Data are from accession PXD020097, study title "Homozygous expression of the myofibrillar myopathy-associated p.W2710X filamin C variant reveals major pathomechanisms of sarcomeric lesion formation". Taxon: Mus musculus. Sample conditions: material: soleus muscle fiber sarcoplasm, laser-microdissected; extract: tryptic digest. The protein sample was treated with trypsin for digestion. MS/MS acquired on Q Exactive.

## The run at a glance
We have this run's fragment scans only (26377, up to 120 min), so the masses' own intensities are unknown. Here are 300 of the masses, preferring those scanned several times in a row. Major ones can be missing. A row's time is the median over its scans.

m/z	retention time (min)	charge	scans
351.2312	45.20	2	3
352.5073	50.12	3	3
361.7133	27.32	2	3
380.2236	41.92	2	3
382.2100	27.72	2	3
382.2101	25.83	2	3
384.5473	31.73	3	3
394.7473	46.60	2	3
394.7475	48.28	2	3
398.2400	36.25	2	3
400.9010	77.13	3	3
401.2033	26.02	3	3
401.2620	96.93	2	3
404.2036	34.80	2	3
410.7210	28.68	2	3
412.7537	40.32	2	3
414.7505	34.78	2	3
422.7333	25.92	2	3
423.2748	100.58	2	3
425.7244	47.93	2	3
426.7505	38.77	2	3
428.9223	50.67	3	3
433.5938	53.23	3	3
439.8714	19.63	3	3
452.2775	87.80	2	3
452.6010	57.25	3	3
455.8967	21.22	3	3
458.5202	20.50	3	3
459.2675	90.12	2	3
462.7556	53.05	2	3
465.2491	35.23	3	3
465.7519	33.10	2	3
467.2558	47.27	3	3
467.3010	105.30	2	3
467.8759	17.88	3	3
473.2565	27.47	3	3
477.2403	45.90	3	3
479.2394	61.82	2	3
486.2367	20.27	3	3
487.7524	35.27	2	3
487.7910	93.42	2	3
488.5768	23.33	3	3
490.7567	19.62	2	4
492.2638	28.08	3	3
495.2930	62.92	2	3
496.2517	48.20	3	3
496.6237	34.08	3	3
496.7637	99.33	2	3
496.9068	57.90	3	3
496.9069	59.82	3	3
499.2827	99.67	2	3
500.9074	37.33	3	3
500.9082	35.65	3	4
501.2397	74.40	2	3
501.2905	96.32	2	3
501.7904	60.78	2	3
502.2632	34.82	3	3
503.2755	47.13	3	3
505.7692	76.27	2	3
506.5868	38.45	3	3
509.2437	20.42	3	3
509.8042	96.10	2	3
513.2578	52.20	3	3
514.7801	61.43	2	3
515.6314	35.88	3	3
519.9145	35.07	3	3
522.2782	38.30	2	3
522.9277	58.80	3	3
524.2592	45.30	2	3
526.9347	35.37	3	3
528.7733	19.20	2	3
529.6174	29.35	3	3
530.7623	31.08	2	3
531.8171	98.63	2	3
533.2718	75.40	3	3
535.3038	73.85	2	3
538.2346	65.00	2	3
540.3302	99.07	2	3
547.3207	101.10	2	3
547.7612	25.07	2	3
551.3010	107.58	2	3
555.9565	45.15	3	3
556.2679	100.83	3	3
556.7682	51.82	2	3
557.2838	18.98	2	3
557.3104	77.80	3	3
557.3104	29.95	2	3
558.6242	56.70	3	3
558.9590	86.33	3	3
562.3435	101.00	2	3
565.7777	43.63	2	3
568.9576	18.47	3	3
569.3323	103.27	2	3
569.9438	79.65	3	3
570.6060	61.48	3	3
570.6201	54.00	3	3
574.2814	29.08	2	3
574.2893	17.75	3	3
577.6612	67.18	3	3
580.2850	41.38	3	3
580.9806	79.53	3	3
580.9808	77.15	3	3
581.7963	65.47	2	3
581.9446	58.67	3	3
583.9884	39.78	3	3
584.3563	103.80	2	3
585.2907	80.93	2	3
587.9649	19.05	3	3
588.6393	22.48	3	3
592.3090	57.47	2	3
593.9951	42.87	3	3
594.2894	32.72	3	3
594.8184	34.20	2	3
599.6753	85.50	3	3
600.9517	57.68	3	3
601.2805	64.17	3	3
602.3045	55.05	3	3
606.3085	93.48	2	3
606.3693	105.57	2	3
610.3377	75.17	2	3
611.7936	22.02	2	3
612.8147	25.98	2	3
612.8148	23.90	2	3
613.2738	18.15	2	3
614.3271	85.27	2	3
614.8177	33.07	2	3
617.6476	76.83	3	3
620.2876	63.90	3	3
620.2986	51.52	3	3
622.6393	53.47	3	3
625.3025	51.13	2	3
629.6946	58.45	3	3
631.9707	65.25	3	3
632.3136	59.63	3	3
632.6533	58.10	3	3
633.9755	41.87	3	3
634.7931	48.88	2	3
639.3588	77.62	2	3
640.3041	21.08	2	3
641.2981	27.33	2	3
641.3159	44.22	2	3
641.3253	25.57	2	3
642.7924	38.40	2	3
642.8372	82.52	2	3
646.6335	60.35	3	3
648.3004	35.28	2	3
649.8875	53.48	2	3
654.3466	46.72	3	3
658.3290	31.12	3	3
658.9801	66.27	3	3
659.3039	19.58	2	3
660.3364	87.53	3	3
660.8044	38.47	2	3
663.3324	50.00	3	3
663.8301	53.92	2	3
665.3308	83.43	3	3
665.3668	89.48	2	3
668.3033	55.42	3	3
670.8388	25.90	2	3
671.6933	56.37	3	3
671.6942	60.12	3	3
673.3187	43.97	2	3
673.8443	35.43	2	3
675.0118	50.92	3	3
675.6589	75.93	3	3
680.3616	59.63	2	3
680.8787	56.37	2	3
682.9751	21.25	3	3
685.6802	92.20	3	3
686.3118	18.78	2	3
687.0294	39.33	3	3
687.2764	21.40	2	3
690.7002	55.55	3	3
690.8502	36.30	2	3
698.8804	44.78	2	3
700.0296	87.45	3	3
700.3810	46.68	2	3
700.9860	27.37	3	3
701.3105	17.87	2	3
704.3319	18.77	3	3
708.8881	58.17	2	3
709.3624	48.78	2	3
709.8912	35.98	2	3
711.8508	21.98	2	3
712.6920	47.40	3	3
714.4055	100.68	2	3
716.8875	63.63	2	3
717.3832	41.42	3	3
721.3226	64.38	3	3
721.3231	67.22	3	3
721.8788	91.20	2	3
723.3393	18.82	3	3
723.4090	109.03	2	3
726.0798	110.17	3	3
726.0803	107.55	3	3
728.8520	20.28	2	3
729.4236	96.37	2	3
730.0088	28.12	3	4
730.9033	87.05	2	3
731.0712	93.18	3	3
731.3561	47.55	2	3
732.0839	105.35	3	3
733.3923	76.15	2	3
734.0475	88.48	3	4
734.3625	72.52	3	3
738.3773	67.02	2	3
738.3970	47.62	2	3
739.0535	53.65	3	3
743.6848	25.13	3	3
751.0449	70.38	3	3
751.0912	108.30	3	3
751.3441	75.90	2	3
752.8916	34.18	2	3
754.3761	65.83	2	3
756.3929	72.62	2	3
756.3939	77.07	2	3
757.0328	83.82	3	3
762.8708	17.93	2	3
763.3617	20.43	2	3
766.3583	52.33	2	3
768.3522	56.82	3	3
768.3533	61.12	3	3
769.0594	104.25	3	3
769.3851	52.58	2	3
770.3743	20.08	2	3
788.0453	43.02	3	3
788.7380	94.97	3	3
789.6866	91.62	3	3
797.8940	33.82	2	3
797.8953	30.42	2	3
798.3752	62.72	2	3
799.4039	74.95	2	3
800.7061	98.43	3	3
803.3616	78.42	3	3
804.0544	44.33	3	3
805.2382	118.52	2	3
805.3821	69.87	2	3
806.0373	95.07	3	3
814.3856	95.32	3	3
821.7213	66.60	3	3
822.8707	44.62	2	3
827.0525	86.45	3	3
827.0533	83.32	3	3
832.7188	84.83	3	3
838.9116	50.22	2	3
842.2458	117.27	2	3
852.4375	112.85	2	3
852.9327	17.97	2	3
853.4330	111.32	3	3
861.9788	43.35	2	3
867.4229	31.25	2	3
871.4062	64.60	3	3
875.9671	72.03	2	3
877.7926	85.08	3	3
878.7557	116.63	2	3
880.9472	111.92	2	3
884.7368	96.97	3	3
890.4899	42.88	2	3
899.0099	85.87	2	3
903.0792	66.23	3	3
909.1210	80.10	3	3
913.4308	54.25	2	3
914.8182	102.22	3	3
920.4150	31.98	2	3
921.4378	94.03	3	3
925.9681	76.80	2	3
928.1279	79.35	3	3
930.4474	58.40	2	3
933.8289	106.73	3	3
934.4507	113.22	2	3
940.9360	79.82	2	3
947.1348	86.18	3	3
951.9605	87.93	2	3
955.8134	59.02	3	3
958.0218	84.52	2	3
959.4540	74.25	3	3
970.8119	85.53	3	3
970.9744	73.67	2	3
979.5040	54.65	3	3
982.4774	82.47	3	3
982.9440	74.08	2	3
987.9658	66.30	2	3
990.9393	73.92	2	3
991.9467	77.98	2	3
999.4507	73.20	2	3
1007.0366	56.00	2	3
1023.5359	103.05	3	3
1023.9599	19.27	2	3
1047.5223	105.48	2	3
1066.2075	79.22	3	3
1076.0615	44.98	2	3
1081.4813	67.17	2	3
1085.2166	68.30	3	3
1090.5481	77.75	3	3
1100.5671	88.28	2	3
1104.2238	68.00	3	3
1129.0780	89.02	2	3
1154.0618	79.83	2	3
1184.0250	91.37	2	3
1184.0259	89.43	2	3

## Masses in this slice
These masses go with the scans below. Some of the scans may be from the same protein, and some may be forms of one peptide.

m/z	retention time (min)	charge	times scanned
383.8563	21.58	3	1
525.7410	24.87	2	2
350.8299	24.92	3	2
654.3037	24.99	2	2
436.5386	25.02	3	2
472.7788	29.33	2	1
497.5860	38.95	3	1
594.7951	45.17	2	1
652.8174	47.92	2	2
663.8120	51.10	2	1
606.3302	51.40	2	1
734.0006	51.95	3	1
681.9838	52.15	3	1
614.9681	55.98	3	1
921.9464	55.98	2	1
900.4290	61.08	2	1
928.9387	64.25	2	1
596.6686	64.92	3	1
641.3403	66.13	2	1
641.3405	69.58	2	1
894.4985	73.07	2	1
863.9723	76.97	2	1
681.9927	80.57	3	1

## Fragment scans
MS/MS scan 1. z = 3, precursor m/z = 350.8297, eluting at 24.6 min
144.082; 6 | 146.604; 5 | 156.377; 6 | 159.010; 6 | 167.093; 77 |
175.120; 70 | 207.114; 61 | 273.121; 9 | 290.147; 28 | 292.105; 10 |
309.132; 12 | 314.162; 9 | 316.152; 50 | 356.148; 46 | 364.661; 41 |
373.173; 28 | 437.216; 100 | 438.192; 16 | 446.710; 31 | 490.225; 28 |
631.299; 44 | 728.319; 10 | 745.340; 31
Proposed sequence: ASFNH[Carbamidomethyl]FDR
Confidence in the match: 0.90
Source protein: Alpha-actinin-2 (Actn2, Q9JI91) (or a close relative)
What each peak is: y1 175.120, y2-NH3 273.121, y2 290.147, int(NH[Carbamidomethyl]) 309.132, y4++ 316.152, y5-NH3++ 364.661, y5++ 373.173, y3 437.216, y6-NH3++ 438.192, y6++ 446.710, y7++ 490.225, y4 631.299, y5-NH3 728.319, y5 745.340

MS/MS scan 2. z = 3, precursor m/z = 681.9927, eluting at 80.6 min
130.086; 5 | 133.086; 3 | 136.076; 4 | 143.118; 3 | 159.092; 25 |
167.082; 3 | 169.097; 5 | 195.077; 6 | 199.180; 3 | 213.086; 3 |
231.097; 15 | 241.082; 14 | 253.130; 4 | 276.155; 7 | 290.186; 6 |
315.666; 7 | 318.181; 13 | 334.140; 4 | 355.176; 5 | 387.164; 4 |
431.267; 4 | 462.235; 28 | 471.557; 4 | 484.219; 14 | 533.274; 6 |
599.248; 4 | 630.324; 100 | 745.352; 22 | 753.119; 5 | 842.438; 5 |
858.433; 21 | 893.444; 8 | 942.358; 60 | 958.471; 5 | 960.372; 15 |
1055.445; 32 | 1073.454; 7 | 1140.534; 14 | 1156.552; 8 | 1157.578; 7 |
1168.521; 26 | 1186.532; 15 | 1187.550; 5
Proposed sequence: EEEWDRDLLLDPAWEK
Confidence in the match: 0.99
Source protein: Alpha-actinin-2 (Actn2, Q9JI91)
What each peak is: y1-NH3 130.086, immonium W 159.092, int(PA) 169.097, int(DP) 213.086, a2 231.097, b2-H2O 241.082, y2 276.155, y5++ 315.666, int(PAW) 355.176, int(DRD) 387.164, y3 462.235, int(PAWE) 484.219, y4 533.274, y5 630.324, y6 745.352, y7 858.433, y14++ 893.444, b7-H2O 942.358, b7 960.372, b8-H2O 1055.445, b8 1073.454, b9-H2O 1168.521, b9 1186.532

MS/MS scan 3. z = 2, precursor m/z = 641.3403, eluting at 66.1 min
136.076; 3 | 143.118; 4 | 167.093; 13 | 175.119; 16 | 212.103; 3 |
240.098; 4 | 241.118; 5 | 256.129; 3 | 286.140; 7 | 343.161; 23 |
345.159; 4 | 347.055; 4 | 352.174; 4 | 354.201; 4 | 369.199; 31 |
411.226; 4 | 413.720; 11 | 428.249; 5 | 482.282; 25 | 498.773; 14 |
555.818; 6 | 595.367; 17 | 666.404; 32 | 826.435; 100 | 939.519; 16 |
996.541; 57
Proposed sequence: DGLGLC[Carbamidomethyl]ALIH[Carbamidomethyl]R
Confidence in the match: 0.90
Source protein: Alpha-actinin-2 (Actn2, Q9JI91)
What each peak is: y1 175.119, b3 286.140, b4 343.161, int(LC[Carbamidomethyl]A) 345.159, y2-NH3 352.174, y2 369.199, y6++ 413.720, y3 482.282, y8++ 498.773, y4 595.367, y5 666.404, y6 826.435, y7 939.519, y8 996.541

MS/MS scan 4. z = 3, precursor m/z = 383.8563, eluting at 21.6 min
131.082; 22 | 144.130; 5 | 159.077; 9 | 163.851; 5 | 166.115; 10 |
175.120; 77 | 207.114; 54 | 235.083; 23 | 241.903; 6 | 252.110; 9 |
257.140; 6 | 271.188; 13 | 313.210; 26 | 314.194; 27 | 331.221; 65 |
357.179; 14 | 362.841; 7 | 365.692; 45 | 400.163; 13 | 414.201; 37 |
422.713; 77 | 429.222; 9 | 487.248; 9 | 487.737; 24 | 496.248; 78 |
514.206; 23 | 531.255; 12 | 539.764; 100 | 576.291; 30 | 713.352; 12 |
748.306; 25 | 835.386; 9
Compared with scan 1, this peptide measures about 99.08 Da heavier. The peaks in common include that scan's y1. Shifted by that mass, divided by the ion's charge: scan 1's y4++ to 365.692 (y5++ here), y5++ to 422.713 (y6++ here), y6++ to 496.248 (y7++ here), y7++ to 539.764 (y8++ here).
Proposed sequence: ASFNHFDRR
Confidence in the match: 0.99
Source protein: Alpha-actinin-2 (Actn2, Q9JI91)
What each peak is: a2 131.082, b2 159.077, y2++ 166.115, y1 175.120, int(NH) 252.110, y2-H2O 313.210, y2-NH3 314.194, y2 331.221, y5-NH3++ 357.179, y5++ 365.692, int(HFD) 400.163, y6-NH3++ 414.201, y6++ 422.713, y3-NH3 429.222, y7-H2O++ 487.248, y7-NH3++ 487.737, y7++ 496.248, int(NHFD) 514.206, y8-NH3++ 531.255, y8++ 539.764, y4-NH3 576.291, y5-NH3 713.352

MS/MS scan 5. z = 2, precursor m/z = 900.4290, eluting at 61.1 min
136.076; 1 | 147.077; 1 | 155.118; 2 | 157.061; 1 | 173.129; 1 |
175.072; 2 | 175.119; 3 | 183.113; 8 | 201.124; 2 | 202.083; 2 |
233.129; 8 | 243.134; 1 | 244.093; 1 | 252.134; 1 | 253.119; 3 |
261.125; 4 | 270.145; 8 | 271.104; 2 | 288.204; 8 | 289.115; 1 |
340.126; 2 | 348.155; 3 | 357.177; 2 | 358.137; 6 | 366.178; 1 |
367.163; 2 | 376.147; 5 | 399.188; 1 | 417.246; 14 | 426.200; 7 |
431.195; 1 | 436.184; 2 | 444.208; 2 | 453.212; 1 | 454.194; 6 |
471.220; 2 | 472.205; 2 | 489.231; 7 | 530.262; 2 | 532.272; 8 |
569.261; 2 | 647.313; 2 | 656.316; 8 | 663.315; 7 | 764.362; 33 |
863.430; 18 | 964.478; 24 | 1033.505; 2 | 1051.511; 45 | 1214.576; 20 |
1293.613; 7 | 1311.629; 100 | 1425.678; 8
Proposed sequence: ISSSNPYSTVTMDELR
Confidence in the match: 0.99
Source protein: Alpha-actinin-2 (Actn2, Q9JI91)
What each peak is: immonium Y 136.076, int(SS-CO) 147.077, int(SS-H2O) 157.061, a2 173.129, int(SS) 175.072, y1 175.119, b2-H2O 183.113, b2 201.124, int(SN) 202.083, int(PY-CO) 233.129, int(EL) 243.134, int(PY) 261.125, b3-H2O 270.145, int(SSN-H2O) 271.104, y2 288.204, int(SSN) 289.115, int(PYS) 348.155, b4-H2O 357.177, int(SSSN) 376.147, y3 417.246, b5-H2O 471.220, b5-NH3 472.205, b5 489.231, y4 532.272, b6-NH3 569.261, y11-H2O++ 647.313, y11++ 656.316, y5 663.315, y6 764.362, y7 863.430, y8 964.478, y9-H2O 1033.505, y9 1051.511, y10 1214.576, y11-H2O 1293.613, y11 1311.629, y12 1425.678

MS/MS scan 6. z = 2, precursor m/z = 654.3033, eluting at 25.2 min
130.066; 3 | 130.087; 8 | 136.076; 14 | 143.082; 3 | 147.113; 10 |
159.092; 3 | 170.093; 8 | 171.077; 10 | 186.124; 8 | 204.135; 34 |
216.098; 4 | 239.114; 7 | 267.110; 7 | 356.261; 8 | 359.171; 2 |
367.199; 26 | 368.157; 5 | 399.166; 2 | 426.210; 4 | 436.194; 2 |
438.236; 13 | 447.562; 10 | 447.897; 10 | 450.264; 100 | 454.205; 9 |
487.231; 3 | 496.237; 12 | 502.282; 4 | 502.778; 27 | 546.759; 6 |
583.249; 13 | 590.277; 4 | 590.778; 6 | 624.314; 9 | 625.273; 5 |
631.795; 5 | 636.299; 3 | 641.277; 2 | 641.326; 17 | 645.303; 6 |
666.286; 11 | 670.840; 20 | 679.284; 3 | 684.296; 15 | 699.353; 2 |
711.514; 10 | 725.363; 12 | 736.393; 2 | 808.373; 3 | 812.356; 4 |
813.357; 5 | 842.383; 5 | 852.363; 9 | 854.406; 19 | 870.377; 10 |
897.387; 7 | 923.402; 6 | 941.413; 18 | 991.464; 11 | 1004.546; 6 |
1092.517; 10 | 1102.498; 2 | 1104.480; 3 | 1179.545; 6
Proposed sequence: [Carbamidomethyl]-ASTHETWAYGK
Confidence in the match: 0.85
Source protein: Alpha-actinin-2 (Actn2, Q9JI91)
What each peak is: y1-NH3 130.087, immonium Y 136.076, y1 147.113, immonium W 159.092, y2-H2O 186.124, y2 204.135, b2 216.098, int(TH) 239.114, int(HE) 267.110, int(TWA) 359.171, y3 367.199, int(THE) 368.157, a4 426.210, b4-H2O 436.194, y4 438.236, b4 454.205, y8-H2O++ 487.231, y8++ 496.237, y9++ 546.759, b5 583.249, y10++ 590.277, y10++ iso1 590.778, y5 624.314, precursor-H2O++ 645.303, b6-H2O 666.286, b6 684.296, y6 725.363, a7 842.383, b7-H2O 852.363, y7 854.406, b7 870.377, b8-H2O 923.402, b8 941.413, y8 991.464, y9 1092.517, b9 1104.480, y10 1179.545

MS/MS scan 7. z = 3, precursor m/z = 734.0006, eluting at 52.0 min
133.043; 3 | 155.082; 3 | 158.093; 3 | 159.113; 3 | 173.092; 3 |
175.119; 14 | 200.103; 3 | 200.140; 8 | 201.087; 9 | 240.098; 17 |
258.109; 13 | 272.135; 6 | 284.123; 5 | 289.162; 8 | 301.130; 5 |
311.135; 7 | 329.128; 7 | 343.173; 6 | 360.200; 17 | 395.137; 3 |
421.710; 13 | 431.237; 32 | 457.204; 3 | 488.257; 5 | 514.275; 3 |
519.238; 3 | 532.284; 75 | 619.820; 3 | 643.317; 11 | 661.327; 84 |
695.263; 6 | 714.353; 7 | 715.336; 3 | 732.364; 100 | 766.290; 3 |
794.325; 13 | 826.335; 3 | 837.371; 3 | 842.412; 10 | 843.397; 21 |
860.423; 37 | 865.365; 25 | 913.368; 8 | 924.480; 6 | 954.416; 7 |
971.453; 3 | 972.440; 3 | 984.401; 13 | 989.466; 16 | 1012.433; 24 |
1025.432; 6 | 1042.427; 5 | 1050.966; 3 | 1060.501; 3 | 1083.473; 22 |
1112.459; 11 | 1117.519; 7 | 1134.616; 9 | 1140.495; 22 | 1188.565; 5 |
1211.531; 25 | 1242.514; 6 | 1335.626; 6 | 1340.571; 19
Proposed sequence: VSC[Carbamidomethyl]FYHAFAGAEQAETAANR
Confidence in the match: 0.99
Source protein: Alpha-actinin-2 (Actn2, Q9JI91) (or a close relative)
What each peak is: immonium C(cam) 133.043, int(TA-H2O) 155.082, y1-NH3 158.093, a2 159.113, int(TA) 173.092, y1 175.119, int(QA) 200.103, int(AE) 201.087, int(EQ-H2O) 240.098, int(EQ) 258.109, y2-NH3 272.135, y2 289.162, int(YH) 301.130, b3-H2O 329.128, y3-NH3 343.173, y3 360.200, int(SC[Carbamidomethyl]F) 395.137, y8-H2O++ 421.710, y4 431.237, y5-H2O 514.275, int(FYHA) 519.238, y5 532.284, y6-H2O 643.317, y6 661.327, y7-H2O 714.353, y7-NH3 715.336, y7 732.364, b6 794.325, a7 837.371, y8-H2O 842.412, y8-NH3 843.397, y8 860.423, b7 865.365, y9-H2O 971.453, y9-NH3 972.440, y9 989.466, b8 1012.433, y19++ 1050.966, y10 1060.501, b9 1083.473, y11 1117.519, b10 1140.495, y12 1188.565, b11 1211.531, y13 1335.626, b12 1340.571

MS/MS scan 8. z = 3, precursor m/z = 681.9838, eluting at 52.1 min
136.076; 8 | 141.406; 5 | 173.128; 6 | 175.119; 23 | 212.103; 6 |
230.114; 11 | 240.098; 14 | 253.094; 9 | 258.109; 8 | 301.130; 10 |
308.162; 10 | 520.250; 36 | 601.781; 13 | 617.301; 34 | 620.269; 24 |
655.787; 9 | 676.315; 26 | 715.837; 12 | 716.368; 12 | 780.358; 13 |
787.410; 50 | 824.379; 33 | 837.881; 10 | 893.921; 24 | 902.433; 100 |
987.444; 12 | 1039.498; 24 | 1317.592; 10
Proposed sequence: QELNELDYHDAVNVNDR
Confidence in the match: 0.99
Source protein: Alpha-actinin-2 (Actn2, Q9JI91)
What each peak is: immonium Y 136.076, y1 175.119, a2 230.114, b2-H2O 240.098, int(HD) 253.094, b2 258.109, int(YH) 301.130, y9++ 520.250, y10++ 601.781, y5 617.301, b10-H2O++ 620.269, b11-H2O++ 655.787, precursor-NH3+++ 676.315, y12++ 715.837, y6 716.368, y13++ 780.358, y7 787.410, b7-H2O 824.379, y15++ 893.921, y8 902.433, b8-H2O 987.444, y9 1039.498, y11 1317.592

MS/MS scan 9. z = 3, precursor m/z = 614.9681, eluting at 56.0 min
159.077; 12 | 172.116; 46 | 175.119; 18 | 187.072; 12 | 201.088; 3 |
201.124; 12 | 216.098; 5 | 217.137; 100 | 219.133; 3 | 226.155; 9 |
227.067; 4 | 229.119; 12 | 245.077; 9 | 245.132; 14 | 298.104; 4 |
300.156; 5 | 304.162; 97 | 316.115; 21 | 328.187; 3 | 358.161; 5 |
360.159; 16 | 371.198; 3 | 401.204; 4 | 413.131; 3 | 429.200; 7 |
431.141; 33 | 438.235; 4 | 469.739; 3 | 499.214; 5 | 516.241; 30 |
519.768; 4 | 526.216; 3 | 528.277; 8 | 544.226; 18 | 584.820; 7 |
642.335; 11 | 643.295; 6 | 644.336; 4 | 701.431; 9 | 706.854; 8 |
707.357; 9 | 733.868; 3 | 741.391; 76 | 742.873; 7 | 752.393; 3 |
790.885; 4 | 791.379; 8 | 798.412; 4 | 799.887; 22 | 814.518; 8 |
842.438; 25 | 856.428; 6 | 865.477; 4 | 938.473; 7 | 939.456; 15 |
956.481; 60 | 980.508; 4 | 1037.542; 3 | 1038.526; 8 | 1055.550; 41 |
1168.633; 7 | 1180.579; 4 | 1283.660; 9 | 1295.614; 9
Proposed sequence: MLDAEDIVNTPKPDER
Confidence in the match: 0.99
Source protein: Alpha-actinin-2 (Actn2, Q9JI91)
What each peak is: int(DA-CO) 159.077, y1 175.119, int(DA) 187.072, int(AE) 201.088, int(LD-CO) 201.124, int(NT) 216.098, a2 217.137, int(PK) 226.155, int(ED-H2O) 227.067, int(LD) 229.119, int(ED) 245.077, b2 245.132, int(DAE-H2O) 298.104, int(LDA) 300.156, y2 304.162, int(DAE) 316.115, int(DIV) 328.187, int(EDI) 358.161, b3 360.159, y6++ 371.198, int(LDAE) 429.200, int(DAED) 431.141, int(PKPD) 438.235, y8-H2O++ 469.739, y4-NH3 499.214, y4 516.241, y9-NH3++ 519.768, y9++ 528.277, y10++ 584.820, y11++ 642.335, y5 644.336, y12++ 706.854, y12++ iso1 707.357, y6 741.391, y14-H2O++ 790.885, y14-NH3++ 791.379, y14++ 799.887, y7 842.438, y15++ 856.428, y8-H2O 938.473, y8-NH3 939.456, y8 956.481, y9-H2O 1037.542, y9-NH3 1038.526, y9 1055.550, y10 1168.633, y11 1283.660

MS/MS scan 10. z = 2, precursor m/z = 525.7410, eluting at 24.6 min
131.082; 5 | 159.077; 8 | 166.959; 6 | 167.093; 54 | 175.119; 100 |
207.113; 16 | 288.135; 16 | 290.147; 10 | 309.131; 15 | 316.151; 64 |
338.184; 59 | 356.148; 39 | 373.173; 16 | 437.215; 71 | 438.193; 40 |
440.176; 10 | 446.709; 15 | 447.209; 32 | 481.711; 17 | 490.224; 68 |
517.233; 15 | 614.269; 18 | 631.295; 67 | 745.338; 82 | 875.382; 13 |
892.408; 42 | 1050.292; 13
Same neutral mass as scan 1, at another charge and at about the same time. The peaks in common include scan 1's y2, y3, y4, y4++, y5, y5++, y6++ and y7++.
Proposed sequence: ASFNH[Carbamidomethyl]FDR
Confidence in the match: 0.90
Source protein: Alpha-actinin-2 (Actn2, Q9JI91) (or a close relative)
What each peak is: a2 131.082, b2 159.077, y1 175.119, b3-H2O 288.135, y2 290.147, int(NH[Carbamidomethyl]) 309.131, y4++ 316.151, y5++ 373.173, y3 437.215, y6-NH3++ 438.193, y6++ 446.709, y7-NH3++ 481.711, y7++ 490.224, precursor-NH3++ 517.233, b5 614.269, y4 631.295, y5 745.338, y6-NH3 875.382, y6 892.408

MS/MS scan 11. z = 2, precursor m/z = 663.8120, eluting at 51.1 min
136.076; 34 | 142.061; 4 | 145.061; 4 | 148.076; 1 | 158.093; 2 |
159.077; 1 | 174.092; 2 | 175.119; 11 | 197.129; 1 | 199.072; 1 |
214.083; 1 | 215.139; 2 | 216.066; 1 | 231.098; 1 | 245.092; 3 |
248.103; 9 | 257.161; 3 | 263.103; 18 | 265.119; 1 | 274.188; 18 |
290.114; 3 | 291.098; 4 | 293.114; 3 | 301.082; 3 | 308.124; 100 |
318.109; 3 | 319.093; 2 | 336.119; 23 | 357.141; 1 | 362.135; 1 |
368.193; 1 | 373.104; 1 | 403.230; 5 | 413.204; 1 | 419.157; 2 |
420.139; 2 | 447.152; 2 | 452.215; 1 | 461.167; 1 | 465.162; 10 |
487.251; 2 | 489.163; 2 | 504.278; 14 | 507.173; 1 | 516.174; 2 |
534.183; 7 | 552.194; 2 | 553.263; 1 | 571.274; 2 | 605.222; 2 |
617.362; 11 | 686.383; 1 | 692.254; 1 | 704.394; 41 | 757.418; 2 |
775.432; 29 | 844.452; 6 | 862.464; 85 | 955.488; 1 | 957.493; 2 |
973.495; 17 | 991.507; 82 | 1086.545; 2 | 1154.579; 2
Proposed sequence: [Carbamidomethyl]-DYESASLTEVR
Confidence in the match: 0.70
Could also be: D[Carbamidomethyl]YESASLTEVR [0.20]
Source protein: Alpha-actinin-2 (Actn2, Q9JI91)
What each peak is (top candidate): immonium Y 136.076, a1 145.061, y1-NH3 158.093, int(SA) 159.077, y1 175.119, int(LT-H2O) 197.129, int(LT) 215.139, int(TE) 231.098, y2-NH3 257.161, int(YE-CO) 265.119, y2 274.188, int(YE) 293.114, a2 308.124, b2-H2O 318.109, b2 336.119, y3 403.230, b3-H2O 447.152, b3 465.162, y4-NH3 487.251, y4 504.278, b4-H2O 534.183, b4 552.194, b5-H2O 605.222, y5 617.362, y6-H2O 686.383, b6-H2O 692.254, y6 704.394, y7-H2O 757.418, y7 775.432, y8-H2O 844.452, y8 862.464, y9-H2O 973.495, y9 991.507, y10 1154.579

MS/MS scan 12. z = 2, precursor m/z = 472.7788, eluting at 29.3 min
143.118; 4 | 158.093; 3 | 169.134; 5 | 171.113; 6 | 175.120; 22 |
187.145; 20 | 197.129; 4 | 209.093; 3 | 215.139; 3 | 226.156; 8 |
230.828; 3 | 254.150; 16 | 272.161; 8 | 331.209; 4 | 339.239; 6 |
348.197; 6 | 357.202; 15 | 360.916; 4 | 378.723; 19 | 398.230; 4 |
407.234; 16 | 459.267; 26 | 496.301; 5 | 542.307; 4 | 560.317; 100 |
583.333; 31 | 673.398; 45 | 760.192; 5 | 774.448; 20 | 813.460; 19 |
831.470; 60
Proposed sequence: LGTLTQK[Formyl]R
Confidence in the match: 0.90
Source protein: Alpha-actinin-2 (Actn2, Q9JI91) (or a close relative)
What each peak is: a2 143.118, y1-NH3 158.093, b2 171.113, y1 175.120, int(TL-CO) 187.145, int(TL-H2O) 197.129, int(TL) 215.139, b3-H2O 254.150, b3 272.161, y2 331.209, y6-H2O++ 378.723, y7-H2O++ 407.234, y3 459.267, y4-H2O 542.307, y4 560.317, y5 673.398, y6 774.448, y7-H2O 813.460, y7 831.470

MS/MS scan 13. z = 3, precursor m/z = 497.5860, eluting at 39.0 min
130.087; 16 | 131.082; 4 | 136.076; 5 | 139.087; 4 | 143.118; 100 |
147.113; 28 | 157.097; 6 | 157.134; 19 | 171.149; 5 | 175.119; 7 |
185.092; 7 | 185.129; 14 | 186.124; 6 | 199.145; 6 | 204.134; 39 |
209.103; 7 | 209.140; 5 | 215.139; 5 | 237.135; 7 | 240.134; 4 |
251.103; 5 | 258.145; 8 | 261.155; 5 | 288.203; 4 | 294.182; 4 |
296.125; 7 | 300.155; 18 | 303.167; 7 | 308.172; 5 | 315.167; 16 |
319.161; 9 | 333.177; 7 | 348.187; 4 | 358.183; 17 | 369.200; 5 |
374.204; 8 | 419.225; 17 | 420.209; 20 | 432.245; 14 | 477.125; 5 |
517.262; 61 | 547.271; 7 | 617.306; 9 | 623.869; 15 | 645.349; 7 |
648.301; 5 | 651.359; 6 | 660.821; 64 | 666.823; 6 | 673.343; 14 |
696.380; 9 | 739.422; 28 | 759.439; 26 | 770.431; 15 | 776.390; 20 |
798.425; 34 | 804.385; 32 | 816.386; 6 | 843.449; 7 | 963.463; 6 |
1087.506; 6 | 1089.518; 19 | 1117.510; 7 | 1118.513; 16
Proposed sequence: [Carbamidomethyl]-ISNRPAFMPSEGK
Confidence in the match: 0.90
Source protein: Alpha-actinin-2 (Actn2, Q9JI91)
What each peak is: y1-NH3 130.087, a1 143.118, y1 147.113, int(PS-CO) 157.097, int(PS) 185.092, y2-H2O 186.124, y2 204.134, b2-H2O 240.134, b2 258.145, y3-H2O 315.167, y3 333.177, int(SNR) 358.183, y4 420.209, y5 517.262, y11++ 617.306, y6 648.301, y12++ 660.821, b6 696.380, b7 843.449, y9 963.463

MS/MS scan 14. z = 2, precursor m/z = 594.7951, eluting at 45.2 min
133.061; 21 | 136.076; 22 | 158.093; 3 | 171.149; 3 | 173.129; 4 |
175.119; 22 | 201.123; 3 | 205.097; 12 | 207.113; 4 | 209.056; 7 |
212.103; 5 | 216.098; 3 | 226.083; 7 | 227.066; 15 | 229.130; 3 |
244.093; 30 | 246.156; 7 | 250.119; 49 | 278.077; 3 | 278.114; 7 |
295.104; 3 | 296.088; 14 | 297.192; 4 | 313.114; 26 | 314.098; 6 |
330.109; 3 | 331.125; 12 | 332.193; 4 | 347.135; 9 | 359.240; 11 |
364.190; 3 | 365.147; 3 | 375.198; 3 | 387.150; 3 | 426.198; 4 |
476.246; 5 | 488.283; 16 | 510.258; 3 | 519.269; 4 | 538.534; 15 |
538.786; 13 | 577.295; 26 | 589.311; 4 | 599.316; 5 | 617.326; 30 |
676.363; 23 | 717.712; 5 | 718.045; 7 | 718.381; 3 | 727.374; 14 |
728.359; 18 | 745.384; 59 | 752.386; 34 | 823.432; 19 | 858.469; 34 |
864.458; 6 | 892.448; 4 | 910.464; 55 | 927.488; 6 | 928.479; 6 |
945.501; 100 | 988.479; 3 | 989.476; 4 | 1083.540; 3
Proposed sequence: DQSLQEELAR
Confidence in the match: 0.99
Source protein: Alpha-actinin-2 (Actn2, Q9JI91)
What each peak is: y1-NH3 158.093, int(SL-CO) 173.129, y1 175.119, int(SL) 201.123, a2 216.098, b2-H2O 226.083, b2-NH3 227.066, y2-NH3 229.130, b2 244.093, y2 246.156, b3-H2O 313.114, b3-NH3 314.098, b3 331.125, y3 359.240, y6-H2O++ 364.190, int(QEE) 387.150, b4-H2O 426.198, y4 488.283, y5-H2O 599.316, y5 617.326, y6-H2O 727.374, y6-NH3 728.359, y6 745.384, y7 858.469, y8-H2O 927.488, y8-NH3 928.479, y8 945.501

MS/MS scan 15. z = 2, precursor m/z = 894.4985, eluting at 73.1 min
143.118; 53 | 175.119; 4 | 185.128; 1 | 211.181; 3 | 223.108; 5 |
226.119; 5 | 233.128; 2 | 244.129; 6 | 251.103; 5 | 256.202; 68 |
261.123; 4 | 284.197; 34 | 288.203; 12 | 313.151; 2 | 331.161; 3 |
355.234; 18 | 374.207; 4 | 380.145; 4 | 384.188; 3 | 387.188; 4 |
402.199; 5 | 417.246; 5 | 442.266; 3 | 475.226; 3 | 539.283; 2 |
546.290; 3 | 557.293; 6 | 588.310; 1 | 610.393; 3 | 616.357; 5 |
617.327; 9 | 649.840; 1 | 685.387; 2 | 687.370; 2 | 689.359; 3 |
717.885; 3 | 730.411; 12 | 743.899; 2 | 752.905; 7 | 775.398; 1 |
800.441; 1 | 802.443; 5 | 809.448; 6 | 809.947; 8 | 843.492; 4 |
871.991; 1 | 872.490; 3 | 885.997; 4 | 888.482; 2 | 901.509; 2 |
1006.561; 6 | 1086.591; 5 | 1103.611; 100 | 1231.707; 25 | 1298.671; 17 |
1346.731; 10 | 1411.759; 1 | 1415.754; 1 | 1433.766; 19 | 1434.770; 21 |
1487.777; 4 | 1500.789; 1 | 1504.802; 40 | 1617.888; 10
Proposed sequence: [Carbamidomethyl]-ILASDKPYILAEELR
Confidence in the match: 0.85
Source protein: Alpha-actinin-2 (Actn2, Q9JI91)
What each peak is: a1 143.118, y1 175.119, int(LA) 185.128, int(PY-CO) 233.128, int(DK) 244.129, a2 256.202, int(PY) 261.123, b2 284.197, y2 288.203, int(SDK-H2O) 313.151, int(SDK) 331.161, b3 355.234, int(PYI) 374.207, int(LASD) 387.188, int(ASDK) 402.199, y3 417.246, b4 442.266, b5-H2O 539.283, y4 546.290, b5 557.293, y10++ 616.357, y5 617.327, b6 685.387, int(PYILAE) 687.370, y6 730.411, y13-H2O++ 743.899, y13++ 752.905, y14-H2O++ 800.441, y14++ 809.448, y14++ iso1 809.947, y7 843.492, y8 1006.561, y9-NH3 1086.591, y9 1103.611, y10 1231.707, y11 1346.731, y12-H2O 1415.754, y12 1433.766, y12 iso1 1434.770, y13-NH3 1487.777, b13 1500.789, y13 1504.802, y14 1617.888

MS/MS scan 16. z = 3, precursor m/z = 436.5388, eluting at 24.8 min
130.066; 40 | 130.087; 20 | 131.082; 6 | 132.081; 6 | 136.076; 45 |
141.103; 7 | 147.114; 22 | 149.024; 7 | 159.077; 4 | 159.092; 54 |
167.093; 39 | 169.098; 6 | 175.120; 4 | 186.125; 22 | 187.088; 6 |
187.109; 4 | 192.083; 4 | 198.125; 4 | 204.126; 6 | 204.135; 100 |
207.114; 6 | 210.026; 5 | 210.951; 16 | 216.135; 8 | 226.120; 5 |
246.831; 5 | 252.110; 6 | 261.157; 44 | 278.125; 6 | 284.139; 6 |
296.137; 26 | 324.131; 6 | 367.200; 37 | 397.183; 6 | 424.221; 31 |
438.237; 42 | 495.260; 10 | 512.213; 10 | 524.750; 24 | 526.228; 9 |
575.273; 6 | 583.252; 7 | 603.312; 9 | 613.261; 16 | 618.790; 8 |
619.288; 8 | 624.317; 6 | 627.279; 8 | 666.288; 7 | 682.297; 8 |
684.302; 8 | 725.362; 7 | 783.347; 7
Proposed sequence: ASTHE[Carbamidomethyl]TWAYGK
Confidence in the match: 0.40
Could also be: ASTH[Carbamidomethyl]ETWAYGK [0.35]
Source protein: Alpha-actinin-2 (Actn2, Q9JI91), if the peptide is right
What each peak is (top candidate): y1-NH3 130.087, a2 131.082, immonium Y 136.076, y1 147.114, b2 159.077, immonium W 159.092, y2-H2O 186.125, y2-NH3 187.109, y2 204.135, int(HE[Carbamidomethyl]-CO) 296.137, int(HE[Carbamidomethyl]) 324.131, y3 367.200, b4 397.183, y4 438.237, int(STHE[Carbamidomethyl]) 512.213, y8++ 524.750, int(THE[Carbamidomethyl]T) 526.228, y9++ 575.273, b5 583.252, y10++ 618.790, y10++ iso1 619.288, y5 624.317, b6-H2O 666.288, b6 684.302, y6 725.362

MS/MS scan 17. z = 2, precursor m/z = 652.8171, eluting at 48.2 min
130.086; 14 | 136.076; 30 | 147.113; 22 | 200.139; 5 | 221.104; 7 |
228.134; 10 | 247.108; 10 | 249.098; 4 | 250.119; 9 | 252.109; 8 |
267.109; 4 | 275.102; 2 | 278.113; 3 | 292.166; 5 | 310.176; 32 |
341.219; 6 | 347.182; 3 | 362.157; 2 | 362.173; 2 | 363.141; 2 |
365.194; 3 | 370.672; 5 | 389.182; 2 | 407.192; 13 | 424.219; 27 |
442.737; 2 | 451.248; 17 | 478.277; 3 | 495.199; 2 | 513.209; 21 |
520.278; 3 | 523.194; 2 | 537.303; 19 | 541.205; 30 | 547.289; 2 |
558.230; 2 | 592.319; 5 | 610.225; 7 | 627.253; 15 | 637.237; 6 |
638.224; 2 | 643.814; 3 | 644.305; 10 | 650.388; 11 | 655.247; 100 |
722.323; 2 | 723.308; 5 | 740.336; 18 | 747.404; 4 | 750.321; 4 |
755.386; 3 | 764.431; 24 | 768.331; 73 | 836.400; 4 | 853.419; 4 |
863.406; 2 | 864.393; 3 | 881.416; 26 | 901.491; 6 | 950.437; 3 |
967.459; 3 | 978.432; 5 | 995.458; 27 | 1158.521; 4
Proposed sequence: [Gln->pyro-Glu]-QYEHNIINYK
Confidence in the match: 0.99
Source protein: Alpha-actinin-2 (Actn2, Q9JI91)
What each peak is: y1-NH3 130.086, immonium Y 136.076, y1 147.113, int(NI-CO) 200.139, int(NI) 228.134, a2 247.108, int(EH-H2O) 249.098, int(NY-CO) 250.119, int(HN) 252.109, int(EH) 267.109, b2 275.102, int(NY) 278.113, y2-H2O 292.166, y2 310.176, int(NII) 341.219, int(HNI) 365.194, y3-NH3 407.192, y3 424.219, y7-NH3++ 442.737, y7++ 451.248, int(HNII) 478.277, a4 513.209, y4-NH3 520.278, b4-H2O 523.194, y4 537.303, b4 541.205, a5 627.253, b5-H2O 637.237, b5-NH3 638.224, precursor-H2O++ 643.814, precursor-NH3++ 644.305, y5 650.388, b5 655.247, a6 740.336, y6-NH3 747.404, b6-H2O 750.321, y6 764.431, b6 768.331, a7 853.419, b7-H2O 863.406, b7-NH3 864.393, b7 881.416, y7 901.491, a8 967.459, b8-NH3 978.432, b8 995.458, b9 1158.521

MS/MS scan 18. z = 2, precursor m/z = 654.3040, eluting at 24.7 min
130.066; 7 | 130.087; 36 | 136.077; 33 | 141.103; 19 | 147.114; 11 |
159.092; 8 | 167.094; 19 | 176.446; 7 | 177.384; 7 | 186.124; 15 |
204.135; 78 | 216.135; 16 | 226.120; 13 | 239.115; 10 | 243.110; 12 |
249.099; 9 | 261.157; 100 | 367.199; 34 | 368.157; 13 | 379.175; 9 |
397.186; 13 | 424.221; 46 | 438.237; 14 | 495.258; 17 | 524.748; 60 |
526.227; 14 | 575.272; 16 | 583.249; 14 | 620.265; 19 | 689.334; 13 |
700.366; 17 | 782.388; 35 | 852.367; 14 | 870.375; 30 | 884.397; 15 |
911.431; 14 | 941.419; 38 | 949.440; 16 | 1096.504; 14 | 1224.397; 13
Proposed sequence: ASTHE[Carbamidomethyl]TWAYGK
Confidence in the match: 0.25
Could also be: ASTHETWAYGK[Carbamidomethyl] [0.05]
Source protein: Alpha-actinin-2 (Actn2, Q9JI91), if the peptide is right
What each peak is (top candidate): y1-NH3 130.087, immonium Y 136.077, y1 147.114, immonium W 159.092, y2-H2O 186.124, y2 204.135, int(TH) 239.115, y3 367.199, b4-H2O 379.175, b4 397.186, y4 438.237, y8++ 524.748, int(THE[Carbamidomethyl]T) 526.227, y9++ 575.272, b5 583.249, b7-H2O 852.367, b7 870.375, y7 911.431, b8 941.419

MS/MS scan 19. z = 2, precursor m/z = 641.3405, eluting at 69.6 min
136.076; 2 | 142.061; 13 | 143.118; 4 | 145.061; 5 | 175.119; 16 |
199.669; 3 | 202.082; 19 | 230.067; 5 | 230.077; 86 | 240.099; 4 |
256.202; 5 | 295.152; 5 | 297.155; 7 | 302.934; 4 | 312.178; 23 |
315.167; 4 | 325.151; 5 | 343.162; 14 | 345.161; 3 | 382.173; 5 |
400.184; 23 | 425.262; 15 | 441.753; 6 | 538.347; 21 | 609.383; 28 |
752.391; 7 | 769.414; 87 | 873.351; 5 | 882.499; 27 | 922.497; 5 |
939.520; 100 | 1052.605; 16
Proposed sequence: [Carbamidomethyl]-DGLGLC[Carbamidomethyl]ALIHR
Confidence in the match: 0.70
Source protein: Alpha-actinin-2 (Actn2, Q9JI91), if the peptide is right
What each peak is: a1 145.061, y1 175.119, a2 202.082, b2 230.077, y2-NH3 295.152, y2 312.178, a3 315.167, b3-H2O 325.151, b3 343.162, int(LC[Carbamidomethyl]A) 345.161, b4-H2O 382.173, b4 400.184, y3 425.262, y7++ 441.753, y4 538.347, y5 609.383, y6-NH3 752.391, y6 769.414, y7 882.499, y8-NH3 922.497, y8 939.520, y9 1052.605

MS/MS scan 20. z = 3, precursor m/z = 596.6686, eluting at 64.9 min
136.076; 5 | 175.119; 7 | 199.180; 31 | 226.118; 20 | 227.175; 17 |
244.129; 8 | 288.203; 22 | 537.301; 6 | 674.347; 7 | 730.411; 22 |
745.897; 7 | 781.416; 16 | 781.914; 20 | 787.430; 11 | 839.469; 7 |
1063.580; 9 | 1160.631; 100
Proposed sequence: ILASDKPYILAE[Carbamidomethyl]ELR
Confidence in the match: 0.35
Could also be: ILASDKPYILAEE[Carbamidomethyl]LR [0.35]
Source protein: Alpha-actinin-2 (Actn2, Q9JI91), if the peptide is right
What each peak is (top candidate): immonium Y 136.076, y1 175.119, a2 199.180, b2 227.175, int(DK) 244.129, y2 288.203, y5 674.347, y12++ 745.897, y13++ 781.416, y13++ iso1 781.914, y6 787.430, y8 1063.580, y9 1160.631

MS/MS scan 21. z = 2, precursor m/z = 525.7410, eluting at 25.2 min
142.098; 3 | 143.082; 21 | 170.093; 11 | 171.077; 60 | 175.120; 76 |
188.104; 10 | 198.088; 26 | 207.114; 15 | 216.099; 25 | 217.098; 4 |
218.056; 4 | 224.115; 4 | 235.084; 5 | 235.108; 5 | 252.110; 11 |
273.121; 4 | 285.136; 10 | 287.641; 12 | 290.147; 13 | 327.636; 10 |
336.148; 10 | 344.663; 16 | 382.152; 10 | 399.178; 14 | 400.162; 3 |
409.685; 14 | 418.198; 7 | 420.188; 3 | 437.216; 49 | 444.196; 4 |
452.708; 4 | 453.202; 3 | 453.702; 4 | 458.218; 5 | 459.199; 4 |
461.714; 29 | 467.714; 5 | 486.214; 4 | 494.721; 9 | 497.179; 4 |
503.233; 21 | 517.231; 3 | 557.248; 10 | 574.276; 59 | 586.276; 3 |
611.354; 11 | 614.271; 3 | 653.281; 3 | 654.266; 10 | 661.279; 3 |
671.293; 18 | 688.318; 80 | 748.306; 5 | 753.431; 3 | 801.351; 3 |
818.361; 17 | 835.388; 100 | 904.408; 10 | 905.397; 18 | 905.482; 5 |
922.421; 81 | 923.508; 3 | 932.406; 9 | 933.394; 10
The same precursor as scan 10. A modification may sit on another residue here, which would move the fragments between the two sites. Shared peaks include scan 10's b5, y1, y2 and y3.
Proposed sequence: [Carbamidomethyl]-ASFNHFDR
Confidence in the match: 0.90
Source protein: Alpha-actinin-2 (Actn2, Q9JI91) (or a close relative)
What each peak is: y1 175.120, a2 188.104, b2-H2O 198.088, int(SF-CO) 207.114, b2 216.099, int(SF-H2O) 217.098, int(NH-CO) 224.115, int(SF) 235.108, int(NH) 252.110, y2-NH3 273.121, int(HF) 285.136, y4++ 287.641, y2 290.147, y5-NH3++ 336.148, y5++ 344.663, int(FNH) 399.178, int(HFD) 400.162, y6-NH3++ 409.685, y6++ 418.198, y3-NH3 420.188, y3 437.216, y7-H2O++ 452.708, y7-NH3++ 453.202, b4-H2O 459.199, y7++ 461.714, int(SFNH) 486.214, precursor-NH3++ 517.231, y4-NH3 557.248, y4 574.276, a5 586.276, b5 614.271, y5-NH3 671.293, y5 688.318, y6-NH3 818.361, y6 835.388, y7-H2O 904.408, y7-NH3 905.397, y7 922.421

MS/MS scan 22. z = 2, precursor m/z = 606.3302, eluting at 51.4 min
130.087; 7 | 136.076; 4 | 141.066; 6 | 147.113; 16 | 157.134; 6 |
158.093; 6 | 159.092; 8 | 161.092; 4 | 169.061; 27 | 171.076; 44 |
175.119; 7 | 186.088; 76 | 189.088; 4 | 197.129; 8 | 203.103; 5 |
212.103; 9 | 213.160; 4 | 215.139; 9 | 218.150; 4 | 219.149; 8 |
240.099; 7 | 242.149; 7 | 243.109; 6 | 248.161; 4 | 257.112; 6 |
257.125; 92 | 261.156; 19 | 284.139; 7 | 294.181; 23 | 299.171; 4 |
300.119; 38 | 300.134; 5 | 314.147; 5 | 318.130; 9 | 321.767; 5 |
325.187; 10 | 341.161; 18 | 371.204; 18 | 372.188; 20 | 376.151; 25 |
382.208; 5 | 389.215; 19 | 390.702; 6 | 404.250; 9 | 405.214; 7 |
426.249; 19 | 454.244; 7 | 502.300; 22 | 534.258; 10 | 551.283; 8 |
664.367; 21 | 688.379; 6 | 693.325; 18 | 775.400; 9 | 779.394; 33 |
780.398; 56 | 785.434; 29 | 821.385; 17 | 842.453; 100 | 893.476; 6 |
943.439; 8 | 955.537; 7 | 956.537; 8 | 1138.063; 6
Proposed sequence: ANAIGPWIQNK
Confidence in the match: 0.99
Source protein: Alpha-actinin-2 (Actn2, Q9JI91)
What each peak is: y1-NH3 130.087, y1 147.113, a2 158.093, immonium W 159.092, b2-NH3 169.061, b2 186.088, b3-NH3 240.099, int(IQ) 242.149, int(QN) 243.109, b3 257.125, y2 261.156, int(PW) 284.139, int(NAI) 299.171, int(GPW) 341.161, y3-H2O 371.204, y3-NH3 372.188, y3 389.215, int(IGPW) 454.244, y4 502.300, y5 688.379, y6 785.434, y7 842.453, y8 955.537

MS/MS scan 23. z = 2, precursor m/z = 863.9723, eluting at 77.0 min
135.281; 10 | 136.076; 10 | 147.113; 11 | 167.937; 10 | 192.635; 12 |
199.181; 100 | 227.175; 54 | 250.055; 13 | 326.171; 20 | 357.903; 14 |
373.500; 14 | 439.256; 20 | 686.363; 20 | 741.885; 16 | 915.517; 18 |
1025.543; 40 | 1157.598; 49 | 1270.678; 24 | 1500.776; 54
Proposed sequence: LLETIDQLH[Carbamidomethyl]LEFAK
Confidence in the match: 0.30
Could also be: LLETIDQLHLE[Carbamidomethyl]FAK [0.05]
Source protein: Alpha-actinin-2 (Actn2, Q9JI91), if the peptide is right
What each peak is (top candidate): y1 147.113, a2 199.181, b2 227.175, b4-H2O 439.256, y11++ 686.363, y12-H2O++ 741.885, y8-NH3 1025.543, y9 1157.598, y10 1270.678, y12 1500.776

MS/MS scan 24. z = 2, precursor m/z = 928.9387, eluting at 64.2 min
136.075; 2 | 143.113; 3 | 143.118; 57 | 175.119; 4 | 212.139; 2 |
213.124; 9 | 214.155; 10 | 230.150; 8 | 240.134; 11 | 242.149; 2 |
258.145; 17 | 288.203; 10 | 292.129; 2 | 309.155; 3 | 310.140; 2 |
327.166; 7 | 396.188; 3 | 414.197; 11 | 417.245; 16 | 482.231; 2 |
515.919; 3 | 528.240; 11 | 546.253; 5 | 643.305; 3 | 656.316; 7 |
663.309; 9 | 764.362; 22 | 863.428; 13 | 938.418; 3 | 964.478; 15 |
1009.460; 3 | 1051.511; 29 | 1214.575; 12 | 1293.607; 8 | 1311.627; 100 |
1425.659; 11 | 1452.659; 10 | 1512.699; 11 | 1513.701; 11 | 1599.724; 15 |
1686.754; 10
Compared with scan 5, the neutral mass is about 57.02 Da heavier. Recurring here: scan 5's y6, y7, y8, y9, y10, y11, y11++ and y12. Shifted by that mass: that scan's b2 to 258.145, b5 to 546.253.
Proposed sequence: [Carbamidomethyl]-ISSSNPYSTVTMDELR
Confidence in the match: 0.75
Source protein: Alpha-actinin-2 (Actn2, Q9JI91), if the peptide is right
What each peak is: immonium Y 136.075, a1 143.118, y1 175.119, a2 230.150, b2-H2O 240.134, b2 258.145, y2 288.203, b3-H2O 327.166, b4-H2O 414.197, y3 417.245, b5-H2O 528.240, b5 546.253, b6 643.305, y11++ 656.316, y5 663.309, y6 764.362, y7 863.428, y8 964.478, y9 1051.511, y10 1214.575, y11-H2O 1293.607, y11 1311.627, y12 1425.659, y13 1512.699, y13 iso1 1513.701, y14 1599.724, y15 1686.754

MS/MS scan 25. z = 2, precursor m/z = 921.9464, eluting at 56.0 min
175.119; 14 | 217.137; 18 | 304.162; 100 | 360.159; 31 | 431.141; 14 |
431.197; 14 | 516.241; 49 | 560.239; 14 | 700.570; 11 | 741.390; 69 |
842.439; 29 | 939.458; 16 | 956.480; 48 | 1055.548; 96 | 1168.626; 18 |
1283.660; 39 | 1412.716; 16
Same neutral mass as scan 9, in a different charge state and at about the same time. The peaks in common include that scan's y2, y4, y6, y7, y8, y9, y10 and y11.
Proposed sequence: MLDAEDIVNTPKPDER
Confidence in the match: 0.99
Source protein: Alpha-actinin-2 (Actn2, Q9JI91)
What each peak is: y1 175.119, a2 217.137, y2 304.162, b3 360.159, int(DAED) 431.141, b4 431.197, y4 516.241, b5 560.239, y6 741.390, y7 842.439, y8-NH3 939.458, y8 956.480, y9 1055.548, y10 1168.626, y11 1283.660

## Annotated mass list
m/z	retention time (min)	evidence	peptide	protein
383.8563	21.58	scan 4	ASFNHFDRR	Actn2
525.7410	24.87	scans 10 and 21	ASFNH[Carbamidomethyl]FDR	Actn2 (or a close relative)
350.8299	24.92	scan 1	ASFNH[Carbamidomethyl]FDR	Actn2 (or a close relative)
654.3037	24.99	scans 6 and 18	[Carbamidomethyl]-ASTHETWAYGK	Actn2
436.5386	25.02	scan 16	ASTHE[Carbamidomethyl]TWAYGK (only a guess)	Actn2, if the peptide is right
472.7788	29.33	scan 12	LGTLTQK[Formyl]R	Actn2 (or a close relative)
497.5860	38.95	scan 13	[Carbamidomethyl]-ISNRPAFMPSEGK	Actn2
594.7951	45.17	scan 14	DQSLQEELAR	Actn2
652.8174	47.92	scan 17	[Gln->pyro-Glu]-QYEHNIINYK	Actn2
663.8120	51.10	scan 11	[Carbamidomethyl]-DYESASLTEVR (site uncertain)	Actn2
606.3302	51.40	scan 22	ANAIGPWIQNK	Actn2
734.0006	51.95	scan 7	VSC[Carbamidomethyl]FYHAFAGAEQAETAANR	Actn2 (or a close relative)
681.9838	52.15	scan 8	QELNELDYHDAVNVNDR	Actn2
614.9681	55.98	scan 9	MLDAEDIVNTPKPDER	Actn2
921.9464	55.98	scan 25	MLDAEDIVNTPKPDER	Actn2
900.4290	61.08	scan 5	ISSSNPYSTVTMDELR	Actn2
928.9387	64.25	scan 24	[Carbamidomethyl]-ISSSNPYSTVTMDELR (uncertain)	Actn2, if the peptide is right
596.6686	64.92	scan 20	ILASDKPYILAE[Carbamidomethyl]ELR (only a guess)	Actn2, if the peptide is right
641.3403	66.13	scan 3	DGLGLC[Carbamidomethyl]ALIH[Carbamidomethyl]R	Actn2
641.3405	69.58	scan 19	[Carbamidomethyl]-DGLGLC[Carbamidomethyl]ALIHR (uncertain)	Actn2, if the peptide is right
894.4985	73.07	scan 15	[Carbamidomethyl]-ILASDKPYILAEELR	Actn2
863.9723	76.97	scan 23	LLETIDQLH[Carbamidomethyl]LEFAK (only a guess)	Actn2, if the peptide is right
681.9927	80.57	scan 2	EEEWDRDLLLDPAWEK	Actn2

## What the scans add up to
- Scans 1, 2, 3, 4, 5, 6, 7, 8, 9, 10, 11, 12, 13, 14, 15, 17, 21, 22 and 25: 16 peptides of Alpha-actinin-2 (Actn2, Q9JI91). These scans cover residues 23-38, 182-192, 228-243, 249-268, 354-366, 410-420, 428-438, 466-482, 493-500, 593-608, 622-631, 646-656, 680-689, 760-768 and 837-851 of its 894 residues. 3 of the peptides could also come from a close relative. Scans 16, 18, 19, 20, 23 and 24 may belong here too.